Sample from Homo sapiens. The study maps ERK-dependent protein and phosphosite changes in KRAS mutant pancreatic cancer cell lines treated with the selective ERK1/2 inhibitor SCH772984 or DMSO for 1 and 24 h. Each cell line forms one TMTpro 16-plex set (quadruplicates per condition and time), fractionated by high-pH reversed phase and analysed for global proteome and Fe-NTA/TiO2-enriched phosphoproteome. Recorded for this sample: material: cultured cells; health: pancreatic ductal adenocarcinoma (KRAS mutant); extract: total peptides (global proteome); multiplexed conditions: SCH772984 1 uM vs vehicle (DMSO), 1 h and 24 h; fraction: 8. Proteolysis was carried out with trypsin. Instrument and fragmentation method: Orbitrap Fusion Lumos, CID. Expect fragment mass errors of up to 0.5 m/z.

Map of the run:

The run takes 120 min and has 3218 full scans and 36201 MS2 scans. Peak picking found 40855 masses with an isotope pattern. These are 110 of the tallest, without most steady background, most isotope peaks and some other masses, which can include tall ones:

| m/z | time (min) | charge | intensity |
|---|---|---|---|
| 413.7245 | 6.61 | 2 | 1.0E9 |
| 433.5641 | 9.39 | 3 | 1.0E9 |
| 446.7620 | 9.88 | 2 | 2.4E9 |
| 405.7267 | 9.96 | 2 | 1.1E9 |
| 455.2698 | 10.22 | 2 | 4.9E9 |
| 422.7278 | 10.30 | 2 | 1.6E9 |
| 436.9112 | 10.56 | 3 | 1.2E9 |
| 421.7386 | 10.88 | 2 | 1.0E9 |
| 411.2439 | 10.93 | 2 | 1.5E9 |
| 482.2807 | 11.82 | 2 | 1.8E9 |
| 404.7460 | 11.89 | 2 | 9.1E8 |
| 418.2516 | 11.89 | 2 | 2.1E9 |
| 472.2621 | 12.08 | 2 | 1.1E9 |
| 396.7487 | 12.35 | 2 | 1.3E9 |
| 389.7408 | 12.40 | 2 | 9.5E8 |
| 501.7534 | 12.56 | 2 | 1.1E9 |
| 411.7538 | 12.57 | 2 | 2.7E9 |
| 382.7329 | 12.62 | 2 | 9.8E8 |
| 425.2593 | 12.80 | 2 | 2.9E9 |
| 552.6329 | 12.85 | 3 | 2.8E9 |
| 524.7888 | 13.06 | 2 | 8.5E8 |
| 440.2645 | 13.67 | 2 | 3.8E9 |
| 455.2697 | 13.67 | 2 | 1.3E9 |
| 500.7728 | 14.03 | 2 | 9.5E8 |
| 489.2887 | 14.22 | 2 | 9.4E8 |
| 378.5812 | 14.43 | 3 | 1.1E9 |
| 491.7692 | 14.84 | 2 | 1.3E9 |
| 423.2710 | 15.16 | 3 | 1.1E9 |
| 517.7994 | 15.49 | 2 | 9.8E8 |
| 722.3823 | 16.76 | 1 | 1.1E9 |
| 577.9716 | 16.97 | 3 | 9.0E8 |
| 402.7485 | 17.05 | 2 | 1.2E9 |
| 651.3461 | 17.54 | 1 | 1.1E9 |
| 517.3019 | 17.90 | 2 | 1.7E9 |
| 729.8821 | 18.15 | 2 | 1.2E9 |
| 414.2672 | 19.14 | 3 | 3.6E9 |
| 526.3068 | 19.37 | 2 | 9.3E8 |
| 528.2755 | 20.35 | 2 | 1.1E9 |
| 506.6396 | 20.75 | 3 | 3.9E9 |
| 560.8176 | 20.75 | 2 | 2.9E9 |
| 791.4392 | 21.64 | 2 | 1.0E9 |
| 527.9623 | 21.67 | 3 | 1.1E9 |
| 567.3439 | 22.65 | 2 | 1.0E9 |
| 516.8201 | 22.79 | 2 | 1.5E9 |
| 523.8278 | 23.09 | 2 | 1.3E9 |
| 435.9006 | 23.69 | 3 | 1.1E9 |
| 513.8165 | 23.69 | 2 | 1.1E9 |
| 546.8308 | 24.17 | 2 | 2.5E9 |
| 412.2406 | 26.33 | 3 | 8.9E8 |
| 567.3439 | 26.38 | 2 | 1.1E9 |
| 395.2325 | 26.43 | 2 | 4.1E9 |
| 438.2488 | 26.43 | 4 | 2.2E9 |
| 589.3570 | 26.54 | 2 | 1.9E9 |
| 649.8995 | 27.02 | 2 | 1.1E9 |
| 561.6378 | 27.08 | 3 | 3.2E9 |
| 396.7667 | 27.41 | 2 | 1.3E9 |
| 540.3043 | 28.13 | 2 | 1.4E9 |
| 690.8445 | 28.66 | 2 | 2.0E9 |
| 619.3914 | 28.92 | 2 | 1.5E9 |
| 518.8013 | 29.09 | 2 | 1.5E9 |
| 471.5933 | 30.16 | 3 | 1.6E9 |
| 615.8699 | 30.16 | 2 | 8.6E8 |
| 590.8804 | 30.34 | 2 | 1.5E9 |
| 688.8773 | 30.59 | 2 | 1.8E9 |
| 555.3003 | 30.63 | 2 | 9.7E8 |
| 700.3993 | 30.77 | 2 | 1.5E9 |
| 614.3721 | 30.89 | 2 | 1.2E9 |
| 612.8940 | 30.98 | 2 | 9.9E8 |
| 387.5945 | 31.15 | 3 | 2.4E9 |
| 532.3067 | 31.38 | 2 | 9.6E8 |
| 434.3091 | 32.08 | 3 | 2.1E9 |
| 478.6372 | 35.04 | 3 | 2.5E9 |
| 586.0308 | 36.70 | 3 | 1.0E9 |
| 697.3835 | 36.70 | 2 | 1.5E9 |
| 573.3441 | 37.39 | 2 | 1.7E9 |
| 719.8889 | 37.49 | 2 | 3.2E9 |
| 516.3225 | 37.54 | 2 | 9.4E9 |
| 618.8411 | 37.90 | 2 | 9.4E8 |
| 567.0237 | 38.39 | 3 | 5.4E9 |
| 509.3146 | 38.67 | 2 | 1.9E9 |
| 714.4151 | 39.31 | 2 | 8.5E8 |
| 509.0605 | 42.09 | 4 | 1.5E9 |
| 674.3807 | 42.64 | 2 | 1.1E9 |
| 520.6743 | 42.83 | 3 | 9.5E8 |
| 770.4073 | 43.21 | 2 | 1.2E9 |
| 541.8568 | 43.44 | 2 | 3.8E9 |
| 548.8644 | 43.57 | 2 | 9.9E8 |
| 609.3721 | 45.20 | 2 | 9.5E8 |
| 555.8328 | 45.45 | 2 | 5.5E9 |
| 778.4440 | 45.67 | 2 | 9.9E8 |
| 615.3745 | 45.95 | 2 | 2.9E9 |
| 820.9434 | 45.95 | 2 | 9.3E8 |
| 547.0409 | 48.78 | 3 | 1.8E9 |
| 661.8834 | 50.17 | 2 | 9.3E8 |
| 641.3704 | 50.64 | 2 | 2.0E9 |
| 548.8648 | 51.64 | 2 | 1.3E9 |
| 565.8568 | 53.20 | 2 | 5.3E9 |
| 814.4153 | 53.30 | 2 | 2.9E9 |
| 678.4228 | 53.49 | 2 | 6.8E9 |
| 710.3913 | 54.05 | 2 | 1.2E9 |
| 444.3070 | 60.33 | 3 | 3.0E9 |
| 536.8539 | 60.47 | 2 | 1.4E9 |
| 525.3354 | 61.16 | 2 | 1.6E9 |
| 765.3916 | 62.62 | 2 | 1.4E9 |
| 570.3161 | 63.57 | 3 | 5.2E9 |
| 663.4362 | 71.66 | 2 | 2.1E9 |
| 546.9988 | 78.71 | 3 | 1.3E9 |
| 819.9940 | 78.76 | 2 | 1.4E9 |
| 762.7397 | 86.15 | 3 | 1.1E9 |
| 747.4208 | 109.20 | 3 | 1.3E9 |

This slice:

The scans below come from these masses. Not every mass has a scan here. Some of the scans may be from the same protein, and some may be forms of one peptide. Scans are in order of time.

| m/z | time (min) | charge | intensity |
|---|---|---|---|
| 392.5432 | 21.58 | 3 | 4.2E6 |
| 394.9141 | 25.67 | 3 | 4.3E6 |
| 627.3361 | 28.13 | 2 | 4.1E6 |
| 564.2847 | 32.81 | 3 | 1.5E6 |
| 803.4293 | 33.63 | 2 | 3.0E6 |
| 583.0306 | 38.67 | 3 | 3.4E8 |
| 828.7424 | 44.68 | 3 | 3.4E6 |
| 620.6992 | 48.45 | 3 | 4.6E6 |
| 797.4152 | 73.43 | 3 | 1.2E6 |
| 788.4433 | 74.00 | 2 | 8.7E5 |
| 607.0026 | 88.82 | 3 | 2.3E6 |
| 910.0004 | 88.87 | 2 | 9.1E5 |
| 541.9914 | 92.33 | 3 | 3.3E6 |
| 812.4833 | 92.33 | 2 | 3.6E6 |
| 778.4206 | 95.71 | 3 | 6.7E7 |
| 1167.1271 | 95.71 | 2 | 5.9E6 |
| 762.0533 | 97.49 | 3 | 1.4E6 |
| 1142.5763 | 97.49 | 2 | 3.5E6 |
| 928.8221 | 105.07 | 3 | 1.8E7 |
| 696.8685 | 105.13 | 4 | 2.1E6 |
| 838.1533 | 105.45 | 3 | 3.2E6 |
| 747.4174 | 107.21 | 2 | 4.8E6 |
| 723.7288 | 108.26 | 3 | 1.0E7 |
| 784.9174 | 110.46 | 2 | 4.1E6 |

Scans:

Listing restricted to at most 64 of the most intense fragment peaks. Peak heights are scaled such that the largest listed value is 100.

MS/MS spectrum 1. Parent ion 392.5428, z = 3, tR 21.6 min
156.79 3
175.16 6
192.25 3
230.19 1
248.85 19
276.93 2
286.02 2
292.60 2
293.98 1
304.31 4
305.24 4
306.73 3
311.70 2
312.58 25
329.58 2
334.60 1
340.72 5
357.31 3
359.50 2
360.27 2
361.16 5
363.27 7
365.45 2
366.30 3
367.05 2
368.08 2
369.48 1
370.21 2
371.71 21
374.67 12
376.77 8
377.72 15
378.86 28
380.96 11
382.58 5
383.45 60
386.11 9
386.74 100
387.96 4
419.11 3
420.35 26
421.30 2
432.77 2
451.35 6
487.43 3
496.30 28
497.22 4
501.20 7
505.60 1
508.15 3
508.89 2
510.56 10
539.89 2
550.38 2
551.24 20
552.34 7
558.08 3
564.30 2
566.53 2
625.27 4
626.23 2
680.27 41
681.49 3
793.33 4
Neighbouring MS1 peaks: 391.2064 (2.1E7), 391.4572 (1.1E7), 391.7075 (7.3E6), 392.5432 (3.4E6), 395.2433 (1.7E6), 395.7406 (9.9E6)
Peak labels: y1 175.16 | y3 383.45 | y4 496.30 | y4++ 248.85 | y5 625.27 | y6++ 378.86 | b1 420.35 | b2 551.24 | b3 680.27 | b4 793.33 | precursor-H2O+++ 386.74 | b1 iso1 421.30 | y4 iso1 497.22 | b2 iso1 552.34 | y5 iso1 626.23
Match: (tmtpro)-DMELAHR (0.99)

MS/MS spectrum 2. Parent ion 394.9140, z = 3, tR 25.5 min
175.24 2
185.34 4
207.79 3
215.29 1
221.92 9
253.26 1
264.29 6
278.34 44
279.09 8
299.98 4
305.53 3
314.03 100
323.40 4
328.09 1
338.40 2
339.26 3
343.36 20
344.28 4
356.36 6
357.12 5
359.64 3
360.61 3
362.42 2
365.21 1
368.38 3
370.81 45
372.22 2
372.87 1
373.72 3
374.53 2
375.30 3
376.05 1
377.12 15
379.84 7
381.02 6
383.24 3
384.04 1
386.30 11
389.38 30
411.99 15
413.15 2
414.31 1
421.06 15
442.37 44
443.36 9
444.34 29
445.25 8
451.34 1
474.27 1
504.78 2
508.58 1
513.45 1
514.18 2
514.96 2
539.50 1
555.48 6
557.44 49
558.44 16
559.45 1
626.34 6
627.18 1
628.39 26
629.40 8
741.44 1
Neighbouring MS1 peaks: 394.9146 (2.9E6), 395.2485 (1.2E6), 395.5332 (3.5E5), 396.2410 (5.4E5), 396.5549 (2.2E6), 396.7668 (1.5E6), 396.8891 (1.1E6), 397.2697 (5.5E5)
Peak labels: y1 175.24 | y3 343.36 | y4 444.34 | y5 557.44 | y6 628.39 | b1 442.37 | b1++ 221.92 | b2 555.48 | b2++ 278.34 | b3 626.34 | b3++ 314.03 | b5++ 421.06 | b5-H2O++ 411.99 | precursor-H2O+++ 389.38 | b1 iso1 443.36 | y4 iso1 445.25 | y5 iso1 558.44 | b3 iso1 627.18 | y6 iso1 629.40
Match: (tmtpro)-HLAITPAR (0.99)

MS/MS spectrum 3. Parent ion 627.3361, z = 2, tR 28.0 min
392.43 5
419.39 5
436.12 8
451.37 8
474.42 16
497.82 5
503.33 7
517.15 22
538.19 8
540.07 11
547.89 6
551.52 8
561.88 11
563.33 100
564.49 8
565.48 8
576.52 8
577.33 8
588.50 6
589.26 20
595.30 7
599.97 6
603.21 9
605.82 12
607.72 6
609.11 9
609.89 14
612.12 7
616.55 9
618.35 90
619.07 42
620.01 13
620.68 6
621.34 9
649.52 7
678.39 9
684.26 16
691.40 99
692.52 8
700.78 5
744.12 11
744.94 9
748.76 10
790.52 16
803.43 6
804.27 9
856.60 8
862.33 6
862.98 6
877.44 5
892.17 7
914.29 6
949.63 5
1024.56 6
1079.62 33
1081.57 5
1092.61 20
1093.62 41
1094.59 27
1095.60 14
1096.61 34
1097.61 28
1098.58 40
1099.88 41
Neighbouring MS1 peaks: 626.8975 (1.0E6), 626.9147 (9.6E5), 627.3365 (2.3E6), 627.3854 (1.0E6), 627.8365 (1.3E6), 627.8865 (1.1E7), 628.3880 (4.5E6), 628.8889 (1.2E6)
Peak labels: y5 563.33 | y6 678.39 | b3 576.52 | b4 691.40 | b5 790.52 | b6 877.44 | b8 1079.62 | precursor-H2O++ 618.35 | y5 iso1 564.49 | b4 iso1 692.52
Match: (tmtpro)-GTIDVSSDR (0.65)

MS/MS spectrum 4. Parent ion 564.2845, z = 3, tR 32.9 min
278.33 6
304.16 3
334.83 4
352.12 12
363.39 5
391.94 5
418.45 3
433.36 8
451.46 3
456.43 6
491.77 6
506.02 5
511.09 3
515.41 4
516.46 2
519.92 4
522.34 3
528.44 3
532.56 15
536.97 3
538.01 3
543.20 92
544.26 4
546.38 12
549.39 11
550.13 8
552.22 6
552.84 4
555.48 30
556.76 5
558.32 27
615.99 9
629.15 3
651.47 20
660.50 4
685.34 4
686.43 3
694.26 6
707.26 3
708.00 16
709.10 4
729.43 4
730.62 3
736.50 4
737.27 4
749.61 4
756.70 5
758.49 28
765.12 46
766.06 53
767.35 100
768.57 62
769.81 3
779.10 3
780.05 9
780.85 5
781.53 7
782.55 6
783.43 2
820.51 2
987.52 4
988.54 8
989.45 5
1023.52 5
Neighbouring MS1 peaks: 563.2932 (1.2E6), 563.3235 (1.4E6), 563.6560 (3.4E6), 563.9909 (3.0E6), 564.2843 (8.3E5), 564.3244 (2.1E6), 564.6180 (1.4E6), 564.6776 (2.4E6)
Peak labels: y2 304.16 | y3 433.36 | y9 1023.52 | b1 418.45 | b2 555.48 | b6++ 456.43 | precursor-H2O+++ 558.32
Match: (tmtpro)-LHLGGEAEM(ox)EER (0.99)

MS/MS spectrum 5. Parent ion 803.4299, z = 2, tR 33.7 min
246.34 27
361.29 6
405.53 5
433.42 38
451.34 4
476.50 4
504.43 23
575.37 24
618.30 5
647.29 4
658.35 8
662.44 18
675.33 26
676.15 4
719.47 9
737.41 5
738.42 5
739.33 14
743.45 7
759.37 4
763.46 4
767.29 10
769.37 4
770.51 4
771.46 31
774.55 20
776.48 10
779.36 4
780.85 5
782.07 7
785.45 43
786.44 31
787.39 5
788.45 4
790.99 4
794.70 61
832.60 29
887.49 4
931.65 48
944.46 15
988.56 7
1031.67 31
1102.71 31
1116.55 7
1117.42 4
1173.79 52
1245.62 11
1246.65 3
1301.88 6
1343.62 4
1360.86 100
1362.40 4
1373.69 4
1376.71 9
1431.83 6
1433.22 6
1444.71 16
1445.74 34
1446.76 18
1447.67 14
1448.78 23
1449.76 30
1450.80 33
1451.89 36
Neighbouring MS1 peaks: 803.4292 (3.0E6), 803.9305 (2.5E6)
Peak labels: y2 246.34 | y3 361.29 | y5 618.30 | y6 675.33 | y7 774.55 | y8 887.49 | y9 944.46 | y10 1031.67 | y11 1102.71 | y12 1173.79 | b1 433.42 | b2 504.43 | b3 575.37 | b4 662.44 | b5 719.47 | b6 832.60 | b7 931.65 | b8 988.56 | b11 1360.86 | b12 1431.83 | y6-NH3 658.35 | a1 405.53 | a2 476.50 | precursor-H2O++ 794.70 | y6 iso1 676.15
Match: (tmtpro)-QAASGLVGQEN(deam)AR (0.99)

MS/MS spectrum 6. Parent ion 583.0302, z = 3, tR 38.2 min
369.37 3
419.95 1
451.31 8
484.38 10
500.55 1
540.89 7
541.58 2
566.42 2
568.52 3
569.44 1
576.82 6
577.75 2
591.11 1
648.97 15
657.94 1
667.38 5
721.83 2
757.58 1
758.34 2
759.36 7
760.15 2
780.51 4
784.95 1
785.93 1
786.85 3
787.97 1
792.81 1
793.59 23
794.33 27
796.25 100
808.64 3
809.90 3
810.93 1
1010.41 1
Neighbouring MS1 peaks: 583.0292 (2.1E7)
Peak labels: y1 451.31 | y3 667.38 | y4 780.51 | b1++ 369.37 | b3++ 484.38 | b4++ 540.89 | b6++ 648.97
Match: (tmtpro)-K(tmtpro)TEITDK(tmtpro) (0.98)

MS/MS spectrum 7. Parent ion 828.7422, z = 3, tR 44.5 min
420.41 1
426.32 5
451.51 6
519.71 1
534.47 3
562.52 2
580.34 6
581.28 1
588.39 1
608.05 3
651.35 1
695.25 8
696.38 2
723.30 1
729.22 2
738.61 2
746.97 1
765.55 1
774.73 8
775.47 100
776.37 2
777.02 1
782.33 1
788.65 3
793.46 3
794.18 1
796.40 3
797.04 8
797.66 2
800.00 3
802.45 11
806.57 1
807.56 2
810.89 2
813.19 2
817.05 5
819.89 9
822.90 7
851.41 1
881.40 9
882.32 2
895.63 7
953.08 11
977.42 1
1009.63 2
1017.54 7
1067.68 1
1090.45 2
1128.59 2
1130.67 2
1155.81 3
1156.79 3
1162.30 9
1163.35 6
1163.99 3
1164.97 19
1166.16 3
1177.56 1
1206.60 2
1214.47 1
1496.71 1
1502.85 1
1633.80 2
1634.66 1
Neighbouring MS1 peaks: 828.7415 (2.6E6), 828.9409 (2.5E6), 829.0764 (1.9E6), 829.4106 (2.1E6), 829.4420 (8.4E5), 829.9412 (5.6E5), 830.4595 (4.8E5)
Peak labels: y1 451.51 | y5 881.40 | b4++ 426.32 | b6++ 534.47 | b11++ 802.45 | b13++ 895.63 | b14++ 953.08 | b15++ 1017.54 | b11-H2O++ 793.46 | precursor-H2O+++ 822.90 | y5 iso1 882.32
Match: (tmtpro)-RFQDSEFSSSQGEDEK(tmtpro) (0.99)

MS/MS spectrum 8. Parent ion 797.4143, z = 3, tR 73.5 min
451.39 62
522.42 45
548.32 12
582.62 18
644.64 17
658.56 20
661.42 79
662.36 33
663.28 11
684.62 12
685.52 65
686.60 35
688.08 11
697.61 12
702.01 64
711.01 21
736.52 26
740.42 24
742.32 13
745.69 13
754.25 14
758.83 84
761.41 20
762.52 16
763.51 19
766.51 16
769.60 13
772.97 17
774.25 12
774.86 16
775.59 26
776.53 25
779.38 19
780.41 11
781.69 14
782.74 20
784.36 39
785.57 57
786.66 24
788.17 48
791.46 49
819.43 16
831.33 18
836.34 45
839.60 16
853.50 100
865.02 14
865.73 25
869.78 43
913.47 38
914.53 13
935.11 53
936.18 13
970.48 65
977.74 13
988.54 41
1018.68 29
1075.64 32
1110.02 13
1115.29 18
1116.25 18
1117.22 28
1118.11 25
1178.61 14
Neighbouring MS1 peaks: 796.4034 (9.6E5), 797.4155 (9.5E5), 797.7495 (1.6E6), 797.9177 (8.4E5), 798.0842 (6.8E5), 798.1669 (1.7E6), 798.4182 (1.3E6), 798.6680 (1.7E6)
Peak labels: y1 451.39 | y2 522.42 | y3 685.52 | y6 988.54 | y7 1075.64 | y12++ 865.73 | b2 548.32 | b3 661.42 | b6 1018.68 | b7 1178.61 | b8++ 658.56 | b9++ 702.01 | b10++ 745.69 | b12++ 853.50 | b13++ 935.11 | b14++ 970.48 | b10-H2O++ 736.52 | precursor-H2O+++ 791.46 | b3 iso1 662.36 | y3 iso1 686.60
Match: (tmtpro)-NEIPFLC(cam)HSSTDYAK(tmtpro) (0.99)

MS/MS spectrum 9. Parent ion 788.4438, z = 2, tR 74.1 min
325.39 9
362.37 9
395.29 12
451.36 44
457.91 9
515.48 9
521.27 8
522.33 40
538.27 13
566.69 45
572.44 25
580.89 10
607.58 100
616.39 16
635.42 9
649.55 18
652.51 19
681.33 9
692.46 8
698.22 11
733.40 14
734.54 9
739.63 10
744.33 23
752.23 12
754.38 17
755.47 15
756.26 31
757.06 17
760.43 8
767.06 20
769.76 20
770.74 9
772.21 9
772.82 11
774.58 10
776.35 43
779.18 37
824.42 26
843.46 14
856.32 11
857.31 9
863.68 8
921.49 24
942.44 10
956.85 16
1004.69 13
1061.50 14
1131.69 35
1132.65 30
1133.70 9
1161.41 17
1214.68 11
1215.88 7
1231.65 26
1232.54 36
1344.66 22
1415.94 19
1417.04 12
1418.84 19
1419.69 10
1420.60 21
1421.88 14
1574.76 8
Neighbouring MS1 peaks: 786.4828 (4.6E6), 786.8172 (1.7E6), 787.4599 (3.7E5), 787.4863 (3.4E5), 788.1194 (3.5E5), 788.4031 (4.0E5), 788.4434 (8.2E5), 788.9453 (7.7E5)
Peak labels: y7 733.40 | y10 1004.69 | y12 1214.68 | y12++ 607.58 | b1 362.37 | b3 572.44 | b5 744.33 | b6 843.46 | b8 1061.50 | b11 1344.66 | precursor-H2O++ 779.18 | y12 iso1 1215.88
Match: (tmtpro)-GPITAVAFAPDGR (0.99)

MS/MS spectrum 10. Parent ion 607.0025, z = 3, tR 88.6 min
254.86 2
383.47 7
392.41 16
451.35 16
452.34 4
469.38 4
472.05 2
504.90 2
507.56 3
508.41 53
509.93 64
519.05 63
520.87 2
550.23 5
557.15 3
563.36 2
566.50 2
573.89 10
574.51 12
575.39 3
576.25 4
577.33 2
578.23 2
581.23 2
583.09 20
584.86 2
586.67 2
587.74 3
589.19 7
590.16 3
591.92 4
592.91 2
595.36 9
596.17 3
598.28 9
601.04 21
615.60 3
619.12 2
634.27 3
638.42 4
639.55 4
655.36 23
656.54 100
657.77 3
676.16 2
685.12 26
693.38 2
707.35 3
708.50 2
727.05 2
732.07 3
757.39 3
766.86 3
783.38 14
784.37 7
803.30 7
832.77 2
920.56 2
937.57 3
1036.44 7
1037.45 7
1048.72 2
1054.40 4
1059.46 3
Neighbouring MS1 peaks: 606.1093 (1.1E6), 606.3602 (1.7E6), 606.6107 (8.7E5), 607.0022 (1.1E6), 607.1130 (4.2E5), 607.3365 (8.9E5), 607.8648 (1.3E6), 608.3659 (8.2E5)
Peak labels: y1 451.35 | y2 508.41 | y3 655.36 | y4 783.38 | b6 937.57 | b6++ 469.38 | b7 1036.44 | b7++ 519.05 | b8++ 583.09 | b9++ 656.54 | b10++ 685.12 | b7-H2O++ 509.93 | b8-H2O++ 573.89 | y4++ or a1 392.41 | precursor-H2O+++ 601.04 | y1 iso1 452.34 | y4 iso1 784.37
Match: (tmtpro)-N(deam)GIMDTVQFGK(tmtpro) (0.75)

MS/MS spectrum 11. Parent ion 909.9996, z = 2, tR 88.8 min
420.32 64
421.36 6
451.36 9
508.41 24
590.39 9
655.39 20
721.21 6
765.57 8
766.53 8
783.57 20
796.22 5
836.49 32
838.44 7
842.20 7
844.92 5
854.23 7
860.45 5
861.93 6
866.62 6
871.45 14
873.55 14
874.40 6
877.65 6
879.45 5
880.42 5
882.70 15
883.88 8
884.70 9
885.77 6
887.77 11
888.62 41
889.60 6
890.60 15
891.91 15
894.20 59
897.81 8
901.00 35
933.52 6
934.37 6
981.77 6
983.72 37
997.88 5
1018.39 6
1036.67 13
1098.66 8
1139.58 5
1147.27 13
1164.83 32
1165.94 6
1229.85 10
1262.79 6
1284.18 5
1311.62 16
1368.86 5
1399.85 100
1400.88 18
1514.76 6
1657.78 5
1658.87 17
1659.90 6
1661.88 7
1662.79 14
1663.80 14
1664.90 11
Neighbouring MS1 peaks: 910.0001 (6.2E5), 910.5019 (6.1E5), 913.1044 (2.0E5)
Peak labels: y1 451.36 | y2 508.41 | y3 655.39 | y4 783.57 | y5 882.70 | y6 983.72 | y7 1098.66 | y8 1229.85 | y10 1399.85 | b1 420.32 | b3 590.39 | b5 836.49 | b7 1036.67 | b8 1164.83 | b9 1311.62 | b10 1368.86 | y4-H2O 765.57 | precursor-H2O++ 901.00 | b1 iso1 421.36 | y5 iso1 883.88 | b8 iso1 1165.94 | y10 iso1 1400.88
Match: (tmtpro)-N(deam)GIMDTVQFGK(tmtpro) (0.99)

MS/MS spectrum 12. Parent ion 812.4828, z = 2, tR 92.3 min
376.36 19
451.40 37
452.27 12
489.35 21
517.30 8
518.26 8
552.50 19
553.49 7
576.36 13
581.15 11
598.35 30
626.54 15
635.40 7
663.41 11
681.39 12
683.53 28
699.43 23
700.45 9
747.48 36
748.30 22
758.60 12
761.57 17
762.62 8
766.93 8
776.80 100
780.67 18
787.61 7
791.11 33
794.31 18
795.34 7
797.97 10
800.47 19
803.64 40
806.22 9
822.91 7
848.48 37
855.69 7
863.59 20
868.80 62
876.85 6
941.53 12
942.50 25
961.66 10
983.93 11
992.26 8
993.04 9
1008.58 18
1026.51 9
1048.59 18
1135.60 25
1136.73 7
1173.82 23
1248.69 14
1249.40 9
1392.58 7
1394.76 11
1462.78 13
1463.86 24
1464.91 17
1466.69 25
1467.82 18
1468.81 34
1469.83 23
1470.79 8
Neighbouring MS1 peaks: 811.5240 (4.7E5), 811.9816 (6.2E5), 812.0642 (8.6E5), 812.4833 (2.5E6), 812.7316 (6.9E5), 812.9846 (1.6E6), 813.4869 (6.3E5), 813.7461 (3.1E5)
Peak labels: y1 451.40 | y2 598.35 | y3 761.57 | y4 848.48 | y5 961.66 | y6 1048.59 | y7 1135.60 | y8 1248.69 | b1 376.36 | b2 489.35 | b3 576.36 | b4 663.41 | b5 776.80 | b6 863.59 | b7 1026.51 | b8 1173.82 | b5-H2O 758.60 | b7-H2O 1008.58 | a4 635.40 | precursor-H2O++ 803.64 | y1 iso1 452.27 | y3 iso1 762.62 | y7 iso1 1136.73
Match: (tmtpro)-ALSSLSYFK(tmtpro) (0.99)

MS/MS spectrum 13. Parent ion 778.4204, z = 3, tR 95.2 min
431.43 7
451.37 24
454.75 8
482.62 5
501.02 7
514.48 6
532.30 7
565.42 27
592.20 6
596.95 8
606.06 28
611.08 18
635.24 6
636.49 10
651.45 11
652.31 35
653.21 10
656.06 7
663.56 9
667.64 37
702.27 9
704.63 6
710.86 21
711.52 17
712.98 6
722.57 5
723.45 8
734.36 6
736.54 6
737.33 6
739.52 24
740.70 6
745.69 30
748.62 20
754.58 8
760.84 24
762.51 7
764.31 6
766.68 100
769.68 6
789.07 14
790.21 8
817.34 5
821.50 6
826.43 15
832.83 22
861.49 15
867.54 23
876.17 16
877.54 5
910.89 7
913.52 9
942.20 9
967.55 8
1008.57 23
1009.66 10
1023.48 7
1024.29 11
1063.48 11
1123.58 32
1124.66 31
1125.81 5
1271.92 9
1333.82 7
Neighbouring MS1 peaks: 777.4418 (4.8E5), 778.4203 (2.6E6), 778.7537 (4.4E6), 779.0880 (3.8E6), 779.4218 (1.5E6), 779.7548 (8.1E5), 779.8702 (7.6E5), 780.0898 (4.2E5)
Peak labels: y1 451.37 | y2 565.42 | y3 652.31 | y4 739.52 | y5 826.43 | y6 913.52 | y9++ 606.06 | y10++ 663.56 | b3 635.24 | b4 748.62 | b5 861.49 | b6 1008.57 | b7 1123.58 | b8++ 611.08 | b9 1333.82 | b9++ 667.64 | b10++ 710.86 | b11++ 754.58 | b15++ 942.20 | b11-H2O++ 745.69 | b12-H2O++ 789.07 | b14-H2O++ 876.17 | y3 iso1 653.21 | y4 iso1 740.70 | b6 iso1 1009.66
Match: (tmtpro)-ENSLLFDPLSSSSSNK(tmtpro) (0.99)

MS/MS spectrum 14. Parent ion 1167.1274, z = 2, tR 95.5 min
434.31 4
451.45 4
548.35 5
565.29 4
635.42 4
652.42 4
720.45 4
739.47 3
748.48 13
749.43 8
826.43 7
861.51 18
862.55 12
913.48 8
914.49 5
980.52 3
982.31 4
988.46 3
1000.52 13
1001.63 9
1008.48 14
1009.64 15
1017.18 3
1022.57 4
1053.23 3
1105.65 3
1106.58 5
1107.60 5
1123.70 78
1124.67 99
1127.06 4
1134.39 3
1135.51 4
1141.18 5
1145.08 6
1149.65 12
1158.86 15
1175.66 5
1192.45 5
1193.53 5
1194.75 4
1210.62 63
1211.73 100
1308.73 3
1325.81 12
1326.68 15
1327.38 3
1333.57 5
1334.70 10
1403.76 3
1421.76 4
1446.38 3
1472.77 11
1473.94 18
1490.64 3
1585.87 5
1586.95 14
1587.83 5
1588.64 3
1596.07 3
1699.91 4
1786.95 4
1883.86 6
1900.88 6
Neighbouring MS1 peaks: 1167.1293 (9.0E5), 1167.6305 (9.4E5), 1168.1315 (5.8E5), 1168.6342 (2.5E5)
The same neutral mass as scan 13, in a different charge state and at about the same time. The peaks in common include that scan's b6, b7, y1, y2, y3, y4, y5 and y6.
Peak labels: y1 451.45 | y2 565.29 | y3 652.42 | y4 739.47 | y5 826.43 | y6 913.48 | y7 1000.52 | y9 1210.62 | y10 1325.81 | y11 1472.77 | y12 1585.87 | b4 748.48 | b5 861.51 | b6 1008.48 | b7 1123.70 | y10-NH3 1308.73 | b7-H2O 1105.65 | b7-NH3 1106.58 | b10-NH3 1403.76 | a4 720.45 | a6 980.52 | b5 iso1 862.55 | y6 iso1 914.49 | y7 iso1 1001.63 | b7-NH3 iso1 1107.60
Match: (tmtpro)-ENSLLFDPLSSSSSNK(tmtpro) (0.99)

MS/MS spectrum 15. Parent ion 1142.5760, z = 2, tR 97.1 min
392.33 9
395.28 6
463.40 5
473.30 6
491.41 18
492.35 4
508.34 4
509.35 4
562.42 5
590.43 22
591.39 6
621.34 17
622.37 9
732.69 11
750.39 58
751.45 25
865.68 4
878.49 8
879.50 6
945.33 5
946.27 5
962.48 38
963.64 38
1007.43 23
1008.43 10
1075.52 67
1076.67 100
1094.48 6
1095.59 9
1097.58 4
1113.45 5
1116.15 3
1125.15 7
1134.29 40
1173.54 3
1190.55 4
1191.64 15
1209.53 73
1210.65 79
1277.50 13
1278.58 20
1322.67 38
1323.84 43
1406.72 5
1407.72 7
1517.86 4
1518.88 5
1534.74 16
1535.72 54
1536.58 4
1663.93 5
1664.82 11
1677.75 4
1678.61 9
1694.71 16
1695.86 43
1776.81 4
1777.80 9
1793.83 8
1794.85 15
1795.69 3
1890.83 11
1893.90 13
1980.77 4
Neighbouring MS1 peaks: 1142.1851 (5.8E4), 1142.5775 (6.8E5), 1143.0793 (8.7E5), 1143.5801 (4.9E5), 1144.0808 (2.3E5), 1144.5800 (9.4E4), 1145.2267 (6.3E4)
Peak labels: y3 395.28 | y4 508.34 | y5 621.34 | y8 962.48 | y9 1075.52 | y10 1190.55 | y11 1277.50 | y12 1406.72 | y14 1694.71 | y15 1793.83 | b1 392.33 | b2 491.41 | b3 590.43 | b5 878.49 | b6 1007.43 | b7 1094.48 | b8 1209.53 | b9 1322.67 | b12 1663.93 | y10-NH3 1173.54 | y14-NH3 1677.75 | b2-H2O 473.30 | b8-H2O 1191.64 | a2 463.40 | a3 562.42 | y6 or b4 750.39 | y13 or b11 1534.74 | b2 iso1 492.35 | b3 iso1 591.39 | y5 iso1 622.37 | b6 iso1 1008.43
Match: (tmtpro)-SVVC(cam)QESDLPDELLYGR (0.99)

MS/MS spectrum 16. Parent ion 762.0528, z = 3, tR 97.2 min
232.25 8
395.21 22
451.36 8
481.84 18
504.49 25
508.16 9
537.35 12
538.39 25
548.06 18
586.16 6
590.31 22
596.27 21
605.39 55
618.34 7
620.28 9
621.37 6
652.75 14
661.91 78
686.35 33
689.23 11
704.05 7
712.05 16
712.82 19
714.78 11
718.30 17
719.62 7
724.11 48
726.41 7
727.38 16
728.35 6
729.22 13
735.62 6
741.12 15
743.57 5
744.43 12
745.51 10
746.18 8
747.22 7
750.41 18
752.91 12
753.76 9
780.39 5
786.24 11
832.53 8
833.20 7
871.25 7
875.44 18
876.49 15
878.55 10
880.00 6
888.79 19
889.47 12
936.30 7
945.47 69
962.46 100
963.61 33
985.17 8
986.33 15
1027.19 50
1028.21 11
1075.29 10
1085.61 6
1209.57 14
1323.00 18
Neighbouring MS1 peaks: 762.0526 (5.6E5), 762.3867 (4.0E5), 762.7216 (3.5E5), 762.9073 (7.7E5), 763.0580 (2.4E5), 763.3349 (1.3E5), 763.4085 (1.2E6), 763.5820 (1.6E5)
Same neutral mass as scan 15, in a different charge state and at about the same time. Recurring here: scan 15's b3, b5, b8, y3, y4 and y8.
Peak labels: y2 232.25 | y3 395.21 | y4 508.16 | y8 962.46 | y8++ 481.84 | y9++ 538.39 | y12++ 704.05 | b3 590.31 | b5 878.55 | b8 1209.57 | b8++ 605.39 | b9++ 661.91 | b12++ 832.53 | b14++ 945.47 | b15++ 1027.19 | b13-H2O++ 880.00 | y10++ or b8-H2O++ 596.27 | y6 or b4 750.41 | y8 iso1 963.61
Match: (tmtpro)-SVVC(cam)QESDLPDELLYGR (0.99)

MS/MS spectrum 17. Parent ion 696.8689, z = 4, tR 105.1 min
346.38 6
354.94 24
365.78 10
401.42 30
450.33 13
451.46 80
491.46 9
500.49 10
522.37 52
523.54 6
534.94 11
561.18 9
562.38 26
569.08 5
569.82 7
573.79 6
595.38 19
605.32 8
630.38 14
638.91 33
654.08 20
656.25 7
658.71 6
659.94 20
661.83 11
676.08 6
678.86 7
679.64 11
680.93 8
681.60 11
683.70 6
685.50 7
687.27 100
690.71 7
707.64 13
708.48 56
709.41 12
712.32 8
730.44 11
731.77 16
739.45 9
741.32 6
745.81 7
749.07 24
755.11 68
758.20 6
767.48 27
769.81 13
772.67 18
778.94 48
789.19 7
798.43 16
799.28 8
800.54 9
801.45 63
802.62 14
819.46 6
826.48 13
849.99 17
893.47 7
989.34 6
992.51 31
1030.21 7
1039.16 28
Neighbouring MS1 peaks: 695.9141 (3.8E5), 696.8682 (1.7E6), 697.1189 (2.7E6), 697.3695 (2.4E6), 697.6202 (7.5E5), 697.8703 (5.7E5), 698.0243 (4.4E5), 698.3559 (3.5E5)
Peak labels: y1 451.46 | y2 522.37 | y3 708.48 | y3++ 354.94 | y8++ 595.38 | y9++ 638.91 | y11++ 769.81 | y12++ 849.99 | y13++ 893.47 | y15++ 992.51 | b3 562.38 | b5 730.44 | b6 801.45 | b6++ 401.42 | b11++ 681.60 | b12++ 755.11 | b13++ 798.43 | b18++ 1039.16 | b18-H2O++ 1030.21 | y2 iso1 523.54 | y3 iso1 709.41 | b6 iso1 802.62
Match: (tmtpro)-SVAPAAPTSC(cam)DFSPGDLVWAK(tmtpro) (0.99)

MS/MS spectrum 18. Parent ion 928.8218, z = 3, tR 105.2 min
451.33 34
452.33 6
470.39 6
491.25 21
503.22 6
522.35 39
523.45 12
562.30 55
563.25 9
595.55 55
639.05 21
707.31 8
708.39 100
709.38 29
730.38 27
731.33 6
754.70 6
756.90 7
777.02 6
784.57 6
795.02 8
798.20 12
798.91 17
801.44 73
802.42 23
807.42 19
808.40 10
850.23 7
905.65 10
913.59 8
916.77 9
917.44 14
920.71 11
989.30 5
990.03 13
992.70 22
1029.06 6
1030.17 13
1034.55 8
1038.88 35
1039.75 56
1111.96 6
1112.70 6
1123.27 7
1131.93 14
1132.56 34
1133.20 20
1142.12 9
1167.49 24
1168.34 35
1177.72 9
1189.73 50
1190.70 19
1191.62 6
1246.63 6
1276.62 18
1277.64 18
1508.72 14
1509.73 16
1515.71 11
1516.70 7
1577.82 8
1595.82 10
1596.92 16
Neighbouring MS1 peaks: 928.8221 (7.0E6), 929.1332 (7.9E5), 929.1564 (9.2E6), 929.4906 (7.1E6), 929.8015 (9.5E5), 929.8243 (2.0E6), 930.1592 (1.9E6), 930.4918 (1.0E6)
Same neutral mass as scan 17, in a different charge state and at about the same time. Recurring here: that scan's b13++, b18++, y1, y2, y3, y8++, y9++ and y15++.
Peak labels: y1 451.33 | y2 522.35 | y3 708.39 | y4 807.42 | y8 1189.73 | y8++ 595.55 | y9 1276.62 | y9++ 639.05 | y15++ 992.70 | y18++ 1111.96 | b2 491.25 | b3 562.30 | b5 730.38 | b6 801.44 | b10 1246.63 | b12 1508.72 | b12++ 754.70 | b13 1595.82 | b13++ 798.20 | b17++ 989.30 | b18++ 1038.88 | b19++ 1131.93 | b20++ 1167.49 | b18-H2O++ 1030.17 | y1 iso1 452.33 | y2 iso1 523.45 | b3 iso1 563.25 | y3 iso1 709.38 | b5 iso1 731.33 | b6 iso1 802.42 | y4 iso1 808.40 | y8 iso1 1190.70 | b12 iso1 1509.73
Match: (tmtpro)-SVAPAAPTSC(cam)DFSPGDLVWAK(tmtpro) (0.99)

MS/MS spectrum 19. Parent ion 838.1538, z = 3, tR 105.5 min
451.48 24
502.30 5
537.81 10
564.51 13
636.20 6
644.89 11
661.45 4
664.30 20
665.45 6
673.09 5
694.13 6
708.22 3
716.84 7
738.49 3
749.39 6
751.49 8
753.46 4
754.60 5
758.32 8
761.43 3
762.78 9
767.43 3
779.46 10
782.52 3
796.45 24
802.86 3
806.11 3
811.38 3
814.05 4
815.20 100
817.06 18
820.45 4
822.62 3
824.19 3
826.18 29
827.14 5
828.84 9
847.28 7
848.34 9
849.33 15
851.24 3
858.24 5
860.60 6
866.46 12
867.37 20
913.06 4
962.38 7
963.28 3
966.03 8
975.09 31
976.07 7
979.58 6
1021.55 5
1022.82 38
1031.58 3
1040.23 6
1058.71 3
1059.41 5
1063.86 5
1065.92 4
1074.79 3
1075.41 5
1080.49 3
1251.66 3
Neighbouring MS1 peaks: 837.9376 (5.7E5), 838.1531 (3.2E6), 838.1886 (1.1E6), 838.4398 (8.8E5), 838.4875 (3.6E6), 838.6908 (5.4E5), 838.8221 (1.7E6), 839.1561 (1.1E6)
Peak labels: y1 451.48 | y2 564.51 | y4 779.46 | y5 866.46 | y6 979.58 | b9 1074.79 | b9++ 537.81 | b11++ 644.89 | b16++ 867.37 | b18++ 975.09 | b12-H2O++ 664.30 | b15-H2O++ 815.20 | b18-H2O++ 966.03 | b19-H2O++ 1022.82
Match: (tmtpro)-ASPSATLAALTGSTISNTLK(tmtpro) (0.90)

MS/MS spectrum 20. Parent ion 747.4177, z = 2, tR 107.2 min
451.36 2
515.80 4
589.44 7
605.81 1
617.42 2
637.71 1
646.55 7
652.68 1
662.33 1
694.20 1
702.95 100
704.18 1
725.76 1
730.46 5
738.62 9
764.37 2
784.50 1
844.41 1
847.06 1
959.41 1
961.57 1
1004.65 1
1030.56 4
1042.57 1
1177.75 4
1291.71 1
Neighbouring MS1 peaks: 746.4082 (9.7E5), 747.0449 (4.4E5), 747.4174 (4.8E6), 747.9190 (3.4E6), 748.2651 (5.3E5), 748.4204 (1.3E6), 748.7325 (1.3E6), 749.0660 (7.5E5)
Peak labels: b3 617.42 | b4 730.46 | b7 1030.56 | b8 1177.75 | b9 1291.71 | a3 589.44 | precursor-H2O++ 738.62
Match: (tmtpro)-AQIINDAFNLA (0.99)

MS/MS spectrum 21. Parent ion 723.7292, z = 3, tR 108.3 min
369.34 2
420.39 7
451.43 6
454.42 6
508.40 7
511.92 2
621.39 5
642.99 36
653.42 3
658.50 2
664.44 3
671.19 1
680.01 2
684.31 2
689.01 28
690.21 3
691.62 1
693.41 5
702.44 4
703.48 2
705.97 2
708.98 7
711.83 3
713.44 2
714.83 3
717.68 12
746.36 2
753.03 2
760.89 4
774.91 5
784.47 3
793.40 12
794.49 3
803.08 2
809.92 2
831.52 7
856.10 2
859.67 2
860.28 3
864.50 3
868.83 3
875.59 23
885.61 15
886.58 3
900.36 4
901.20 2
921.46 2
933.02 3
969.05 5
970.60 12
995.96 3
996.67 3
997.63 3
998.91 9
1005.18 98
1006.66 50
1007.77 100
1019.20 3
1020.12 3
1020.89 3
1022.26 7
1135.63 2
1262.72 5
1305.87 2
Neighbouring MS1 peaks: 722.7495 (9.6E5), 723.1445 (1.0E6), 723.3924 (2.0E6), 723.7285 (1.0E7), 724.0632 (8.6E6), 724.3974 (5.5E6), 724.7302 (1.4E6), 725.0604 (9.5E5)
Peak labels: y1 451.43 | y2 508.40 | y3 621.39 | y4 784.47 | y5 885.61 | y7 1135.63 | y9 1305.87 | y9++ 653.42 | y10++ 689.01 | y12++ 809.92 | y13++ 875.59 | b1 420.39 | b3 664.44 | b4 793.40 | b5 864.50 | b9++ 642.99 | b10++ 693.41 | b11++ 774.91 | b12++ 831.52 | precursor-H2O+++ 717.68 | b4 iso1 794.49 | y5 iso1 886.58
Match: (tmtpro)-DMLEAGILDTYLGK(tmtpro), carrying a sodium ion in place of a proton (+21.982 Da) at an undetermined site (0.90)

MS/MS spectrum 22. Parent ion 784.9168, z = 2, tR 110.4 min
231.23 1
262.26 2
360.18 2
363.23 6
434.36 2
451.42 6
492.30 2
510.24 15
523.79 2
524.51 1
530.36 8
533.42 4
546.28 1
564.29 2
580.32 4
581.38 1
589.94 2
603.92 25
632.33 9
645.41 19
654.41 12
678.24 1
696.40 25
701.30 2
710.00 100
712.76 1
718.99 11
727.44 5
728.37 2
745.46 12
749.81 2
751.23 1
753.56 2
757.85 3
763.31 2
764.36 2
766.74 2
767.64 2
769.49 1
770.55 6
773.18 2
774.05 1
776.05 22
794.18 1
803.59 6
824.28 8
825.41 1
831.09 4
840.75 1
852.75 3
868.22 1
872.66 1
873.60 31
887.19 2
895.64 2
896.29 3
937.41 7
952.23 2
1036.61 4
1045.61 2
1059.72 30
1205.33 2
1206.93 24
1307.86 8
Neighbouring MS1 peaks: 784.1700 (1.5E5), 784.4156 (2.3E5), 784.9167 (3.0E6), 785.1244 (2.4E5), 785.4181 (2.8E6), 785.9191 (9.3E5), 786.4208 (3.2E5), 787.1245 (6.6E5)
Peak labels: y2 262.26 | y3 363.23 | y4 510.24 | y5 696.40 | y6 824.28 | y7 937.41 | y8 1036.61 | b2 533.42 | b3 632.33 | b4 745.46 | b5 873.60 | b6 1059.72 | b7 1206.93 | b8 1307.86 | b4-H2O 727.44 | precursor-H2O++ 776.05 | b4-H2O iso1 728.37 | y6 iso1 825.41
Match: (tmtpro)-EVVLQWFTEN (0.99)

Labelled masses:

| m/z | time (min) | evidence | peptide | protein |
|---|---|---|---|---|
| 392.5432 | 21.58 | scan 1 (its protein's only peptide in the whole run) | (tmtpro)-DMELAHR | ARHGEF11 (rests on one peptide) |
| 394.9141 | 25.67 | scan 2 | (tmtpro)-HLAITPAR | HECTD4 |
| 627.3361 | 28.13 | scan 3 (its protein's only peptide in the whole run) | (tmtpro)-GTIDVSSDR (uncertain) | LRRC41, if the peptide is right (rests on one peptide) |
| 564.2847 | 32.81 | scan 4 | (tmtpro)-LHLGGEAEM(ox)EER | LANCL2 |
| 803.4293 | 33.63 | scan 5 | (tmtpro)-QAASGLVGQEN(deam)AR | RUVBL1 |
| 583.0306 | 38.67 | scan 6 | (tmtpro)-K(tmtpro)TEITDK(tmtpro) | RUVBL1 |
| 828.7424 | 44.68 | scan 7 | (tmtpro)-RFQDSEFSSSQGEDEK(tmtpro) | FAM169A |
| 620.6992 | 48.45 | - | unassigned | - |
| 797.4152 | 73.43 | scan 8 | (tmtpro)-NEIPFLC(cam)HSSTDYAK(tmtpro) | FAM169A |
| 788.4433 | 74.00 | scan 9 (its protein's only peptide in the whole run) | (tmtpro)-GPITAVAFAPDGR | WDR7 (rests on one peptide) |
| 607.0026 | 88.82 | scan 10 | (tmtpro)-N(deam)GIMDTVQFGK(tmtpro) (uncertain) | APOOL, if the peptide is right |
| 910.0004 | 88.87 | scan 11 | (tmtpro)-N(deam)GIMDTVQFGK(tmtpro) | APOOL |
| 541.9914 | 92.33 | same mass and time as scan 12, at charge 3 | (tmtpro)-ALSSLSYFK(tmtpro) | ANPEP |
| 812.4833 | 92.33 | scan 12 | (tmtpro)-ALSSLSYFK(tmtpro) | ANPEP |
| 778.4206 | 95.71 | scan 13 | (tmtpro)-ENSLLFDPLSSSSSNK(tmtpro) | ANPEP |
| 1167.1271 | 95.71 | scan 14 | (tmtpro)-ENSLLFDPLSSSSSNK(tmtpro) | ANPEP |
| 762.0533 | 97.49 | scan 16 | (tmtpro)-SVVC(cam)QESDLPDELLYGR | LANCL2 |
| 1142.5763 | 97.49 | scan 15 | (tmtpro)-SVVC(cam)QESDLPDELLYGR | LANCL2 |
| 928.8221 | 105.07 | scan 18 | (tmtpro)-SVAPAAPTSC(cam)DFSPGDLVWAK(tmtpro) | MSH6 |
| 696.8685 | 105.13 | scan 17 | (tmtpro)-SVAPAAPTSC(cam)DFSPGDLVWAK(tmtpro) | MSH6 |
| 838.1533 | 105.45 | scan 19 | (tmtpro)-ASPSATLAALTGSTISNTLK(tmtpro) | HECTD4 |
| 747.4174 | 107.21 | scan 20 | (tmtpro)-AQIINDAFNLA | ANPEP |
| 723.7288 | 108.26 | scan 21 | (tmtpro)-DMLEAGILDTYLGK(tmtpro) plus a sodium ion in place of a proton (+21.982 Da), site not determined | CCT8 |
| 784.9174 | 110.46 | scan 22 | (tmtpro)-EVVLQWFTEN | ANPEP |

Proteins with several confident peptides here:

- Scans 2 and 19: 2 peptides of Probable E3 ubiquitin-protein ligase HECTD4 (HECTD4, Q9Y4D8). These scans cover residues 92-111 and 3477-3484 of its 3996 residues.
- Scans 4, 15 and 16: 2 peptides of LanC-like protein 2 (LANCL2, Q9NS86). These scans cover residues 11-22 and 184-200 of its 450 residues.
- Scans 5 and 6: 2 peptides of RuvB-like 1 (RUVBL1, Q9Y265). These scans cover residues 34-46 and 268-274 of its 456 residues.
- Scans 7 and 8: 2 peptides of Soluble lamin-associated protein of 75 kDa (FAM169A, Q9Y6X4). These scans cover residues 132-146 and 341-356 of its 670 residues.
- Scans 12, 13, 14, 20 and 22: 4 peptides of Aminopeptidase N (ANPEP, P15144). These scans cover residues 364-379, 659-669, 698-706 and 956-965 of its 967 residues.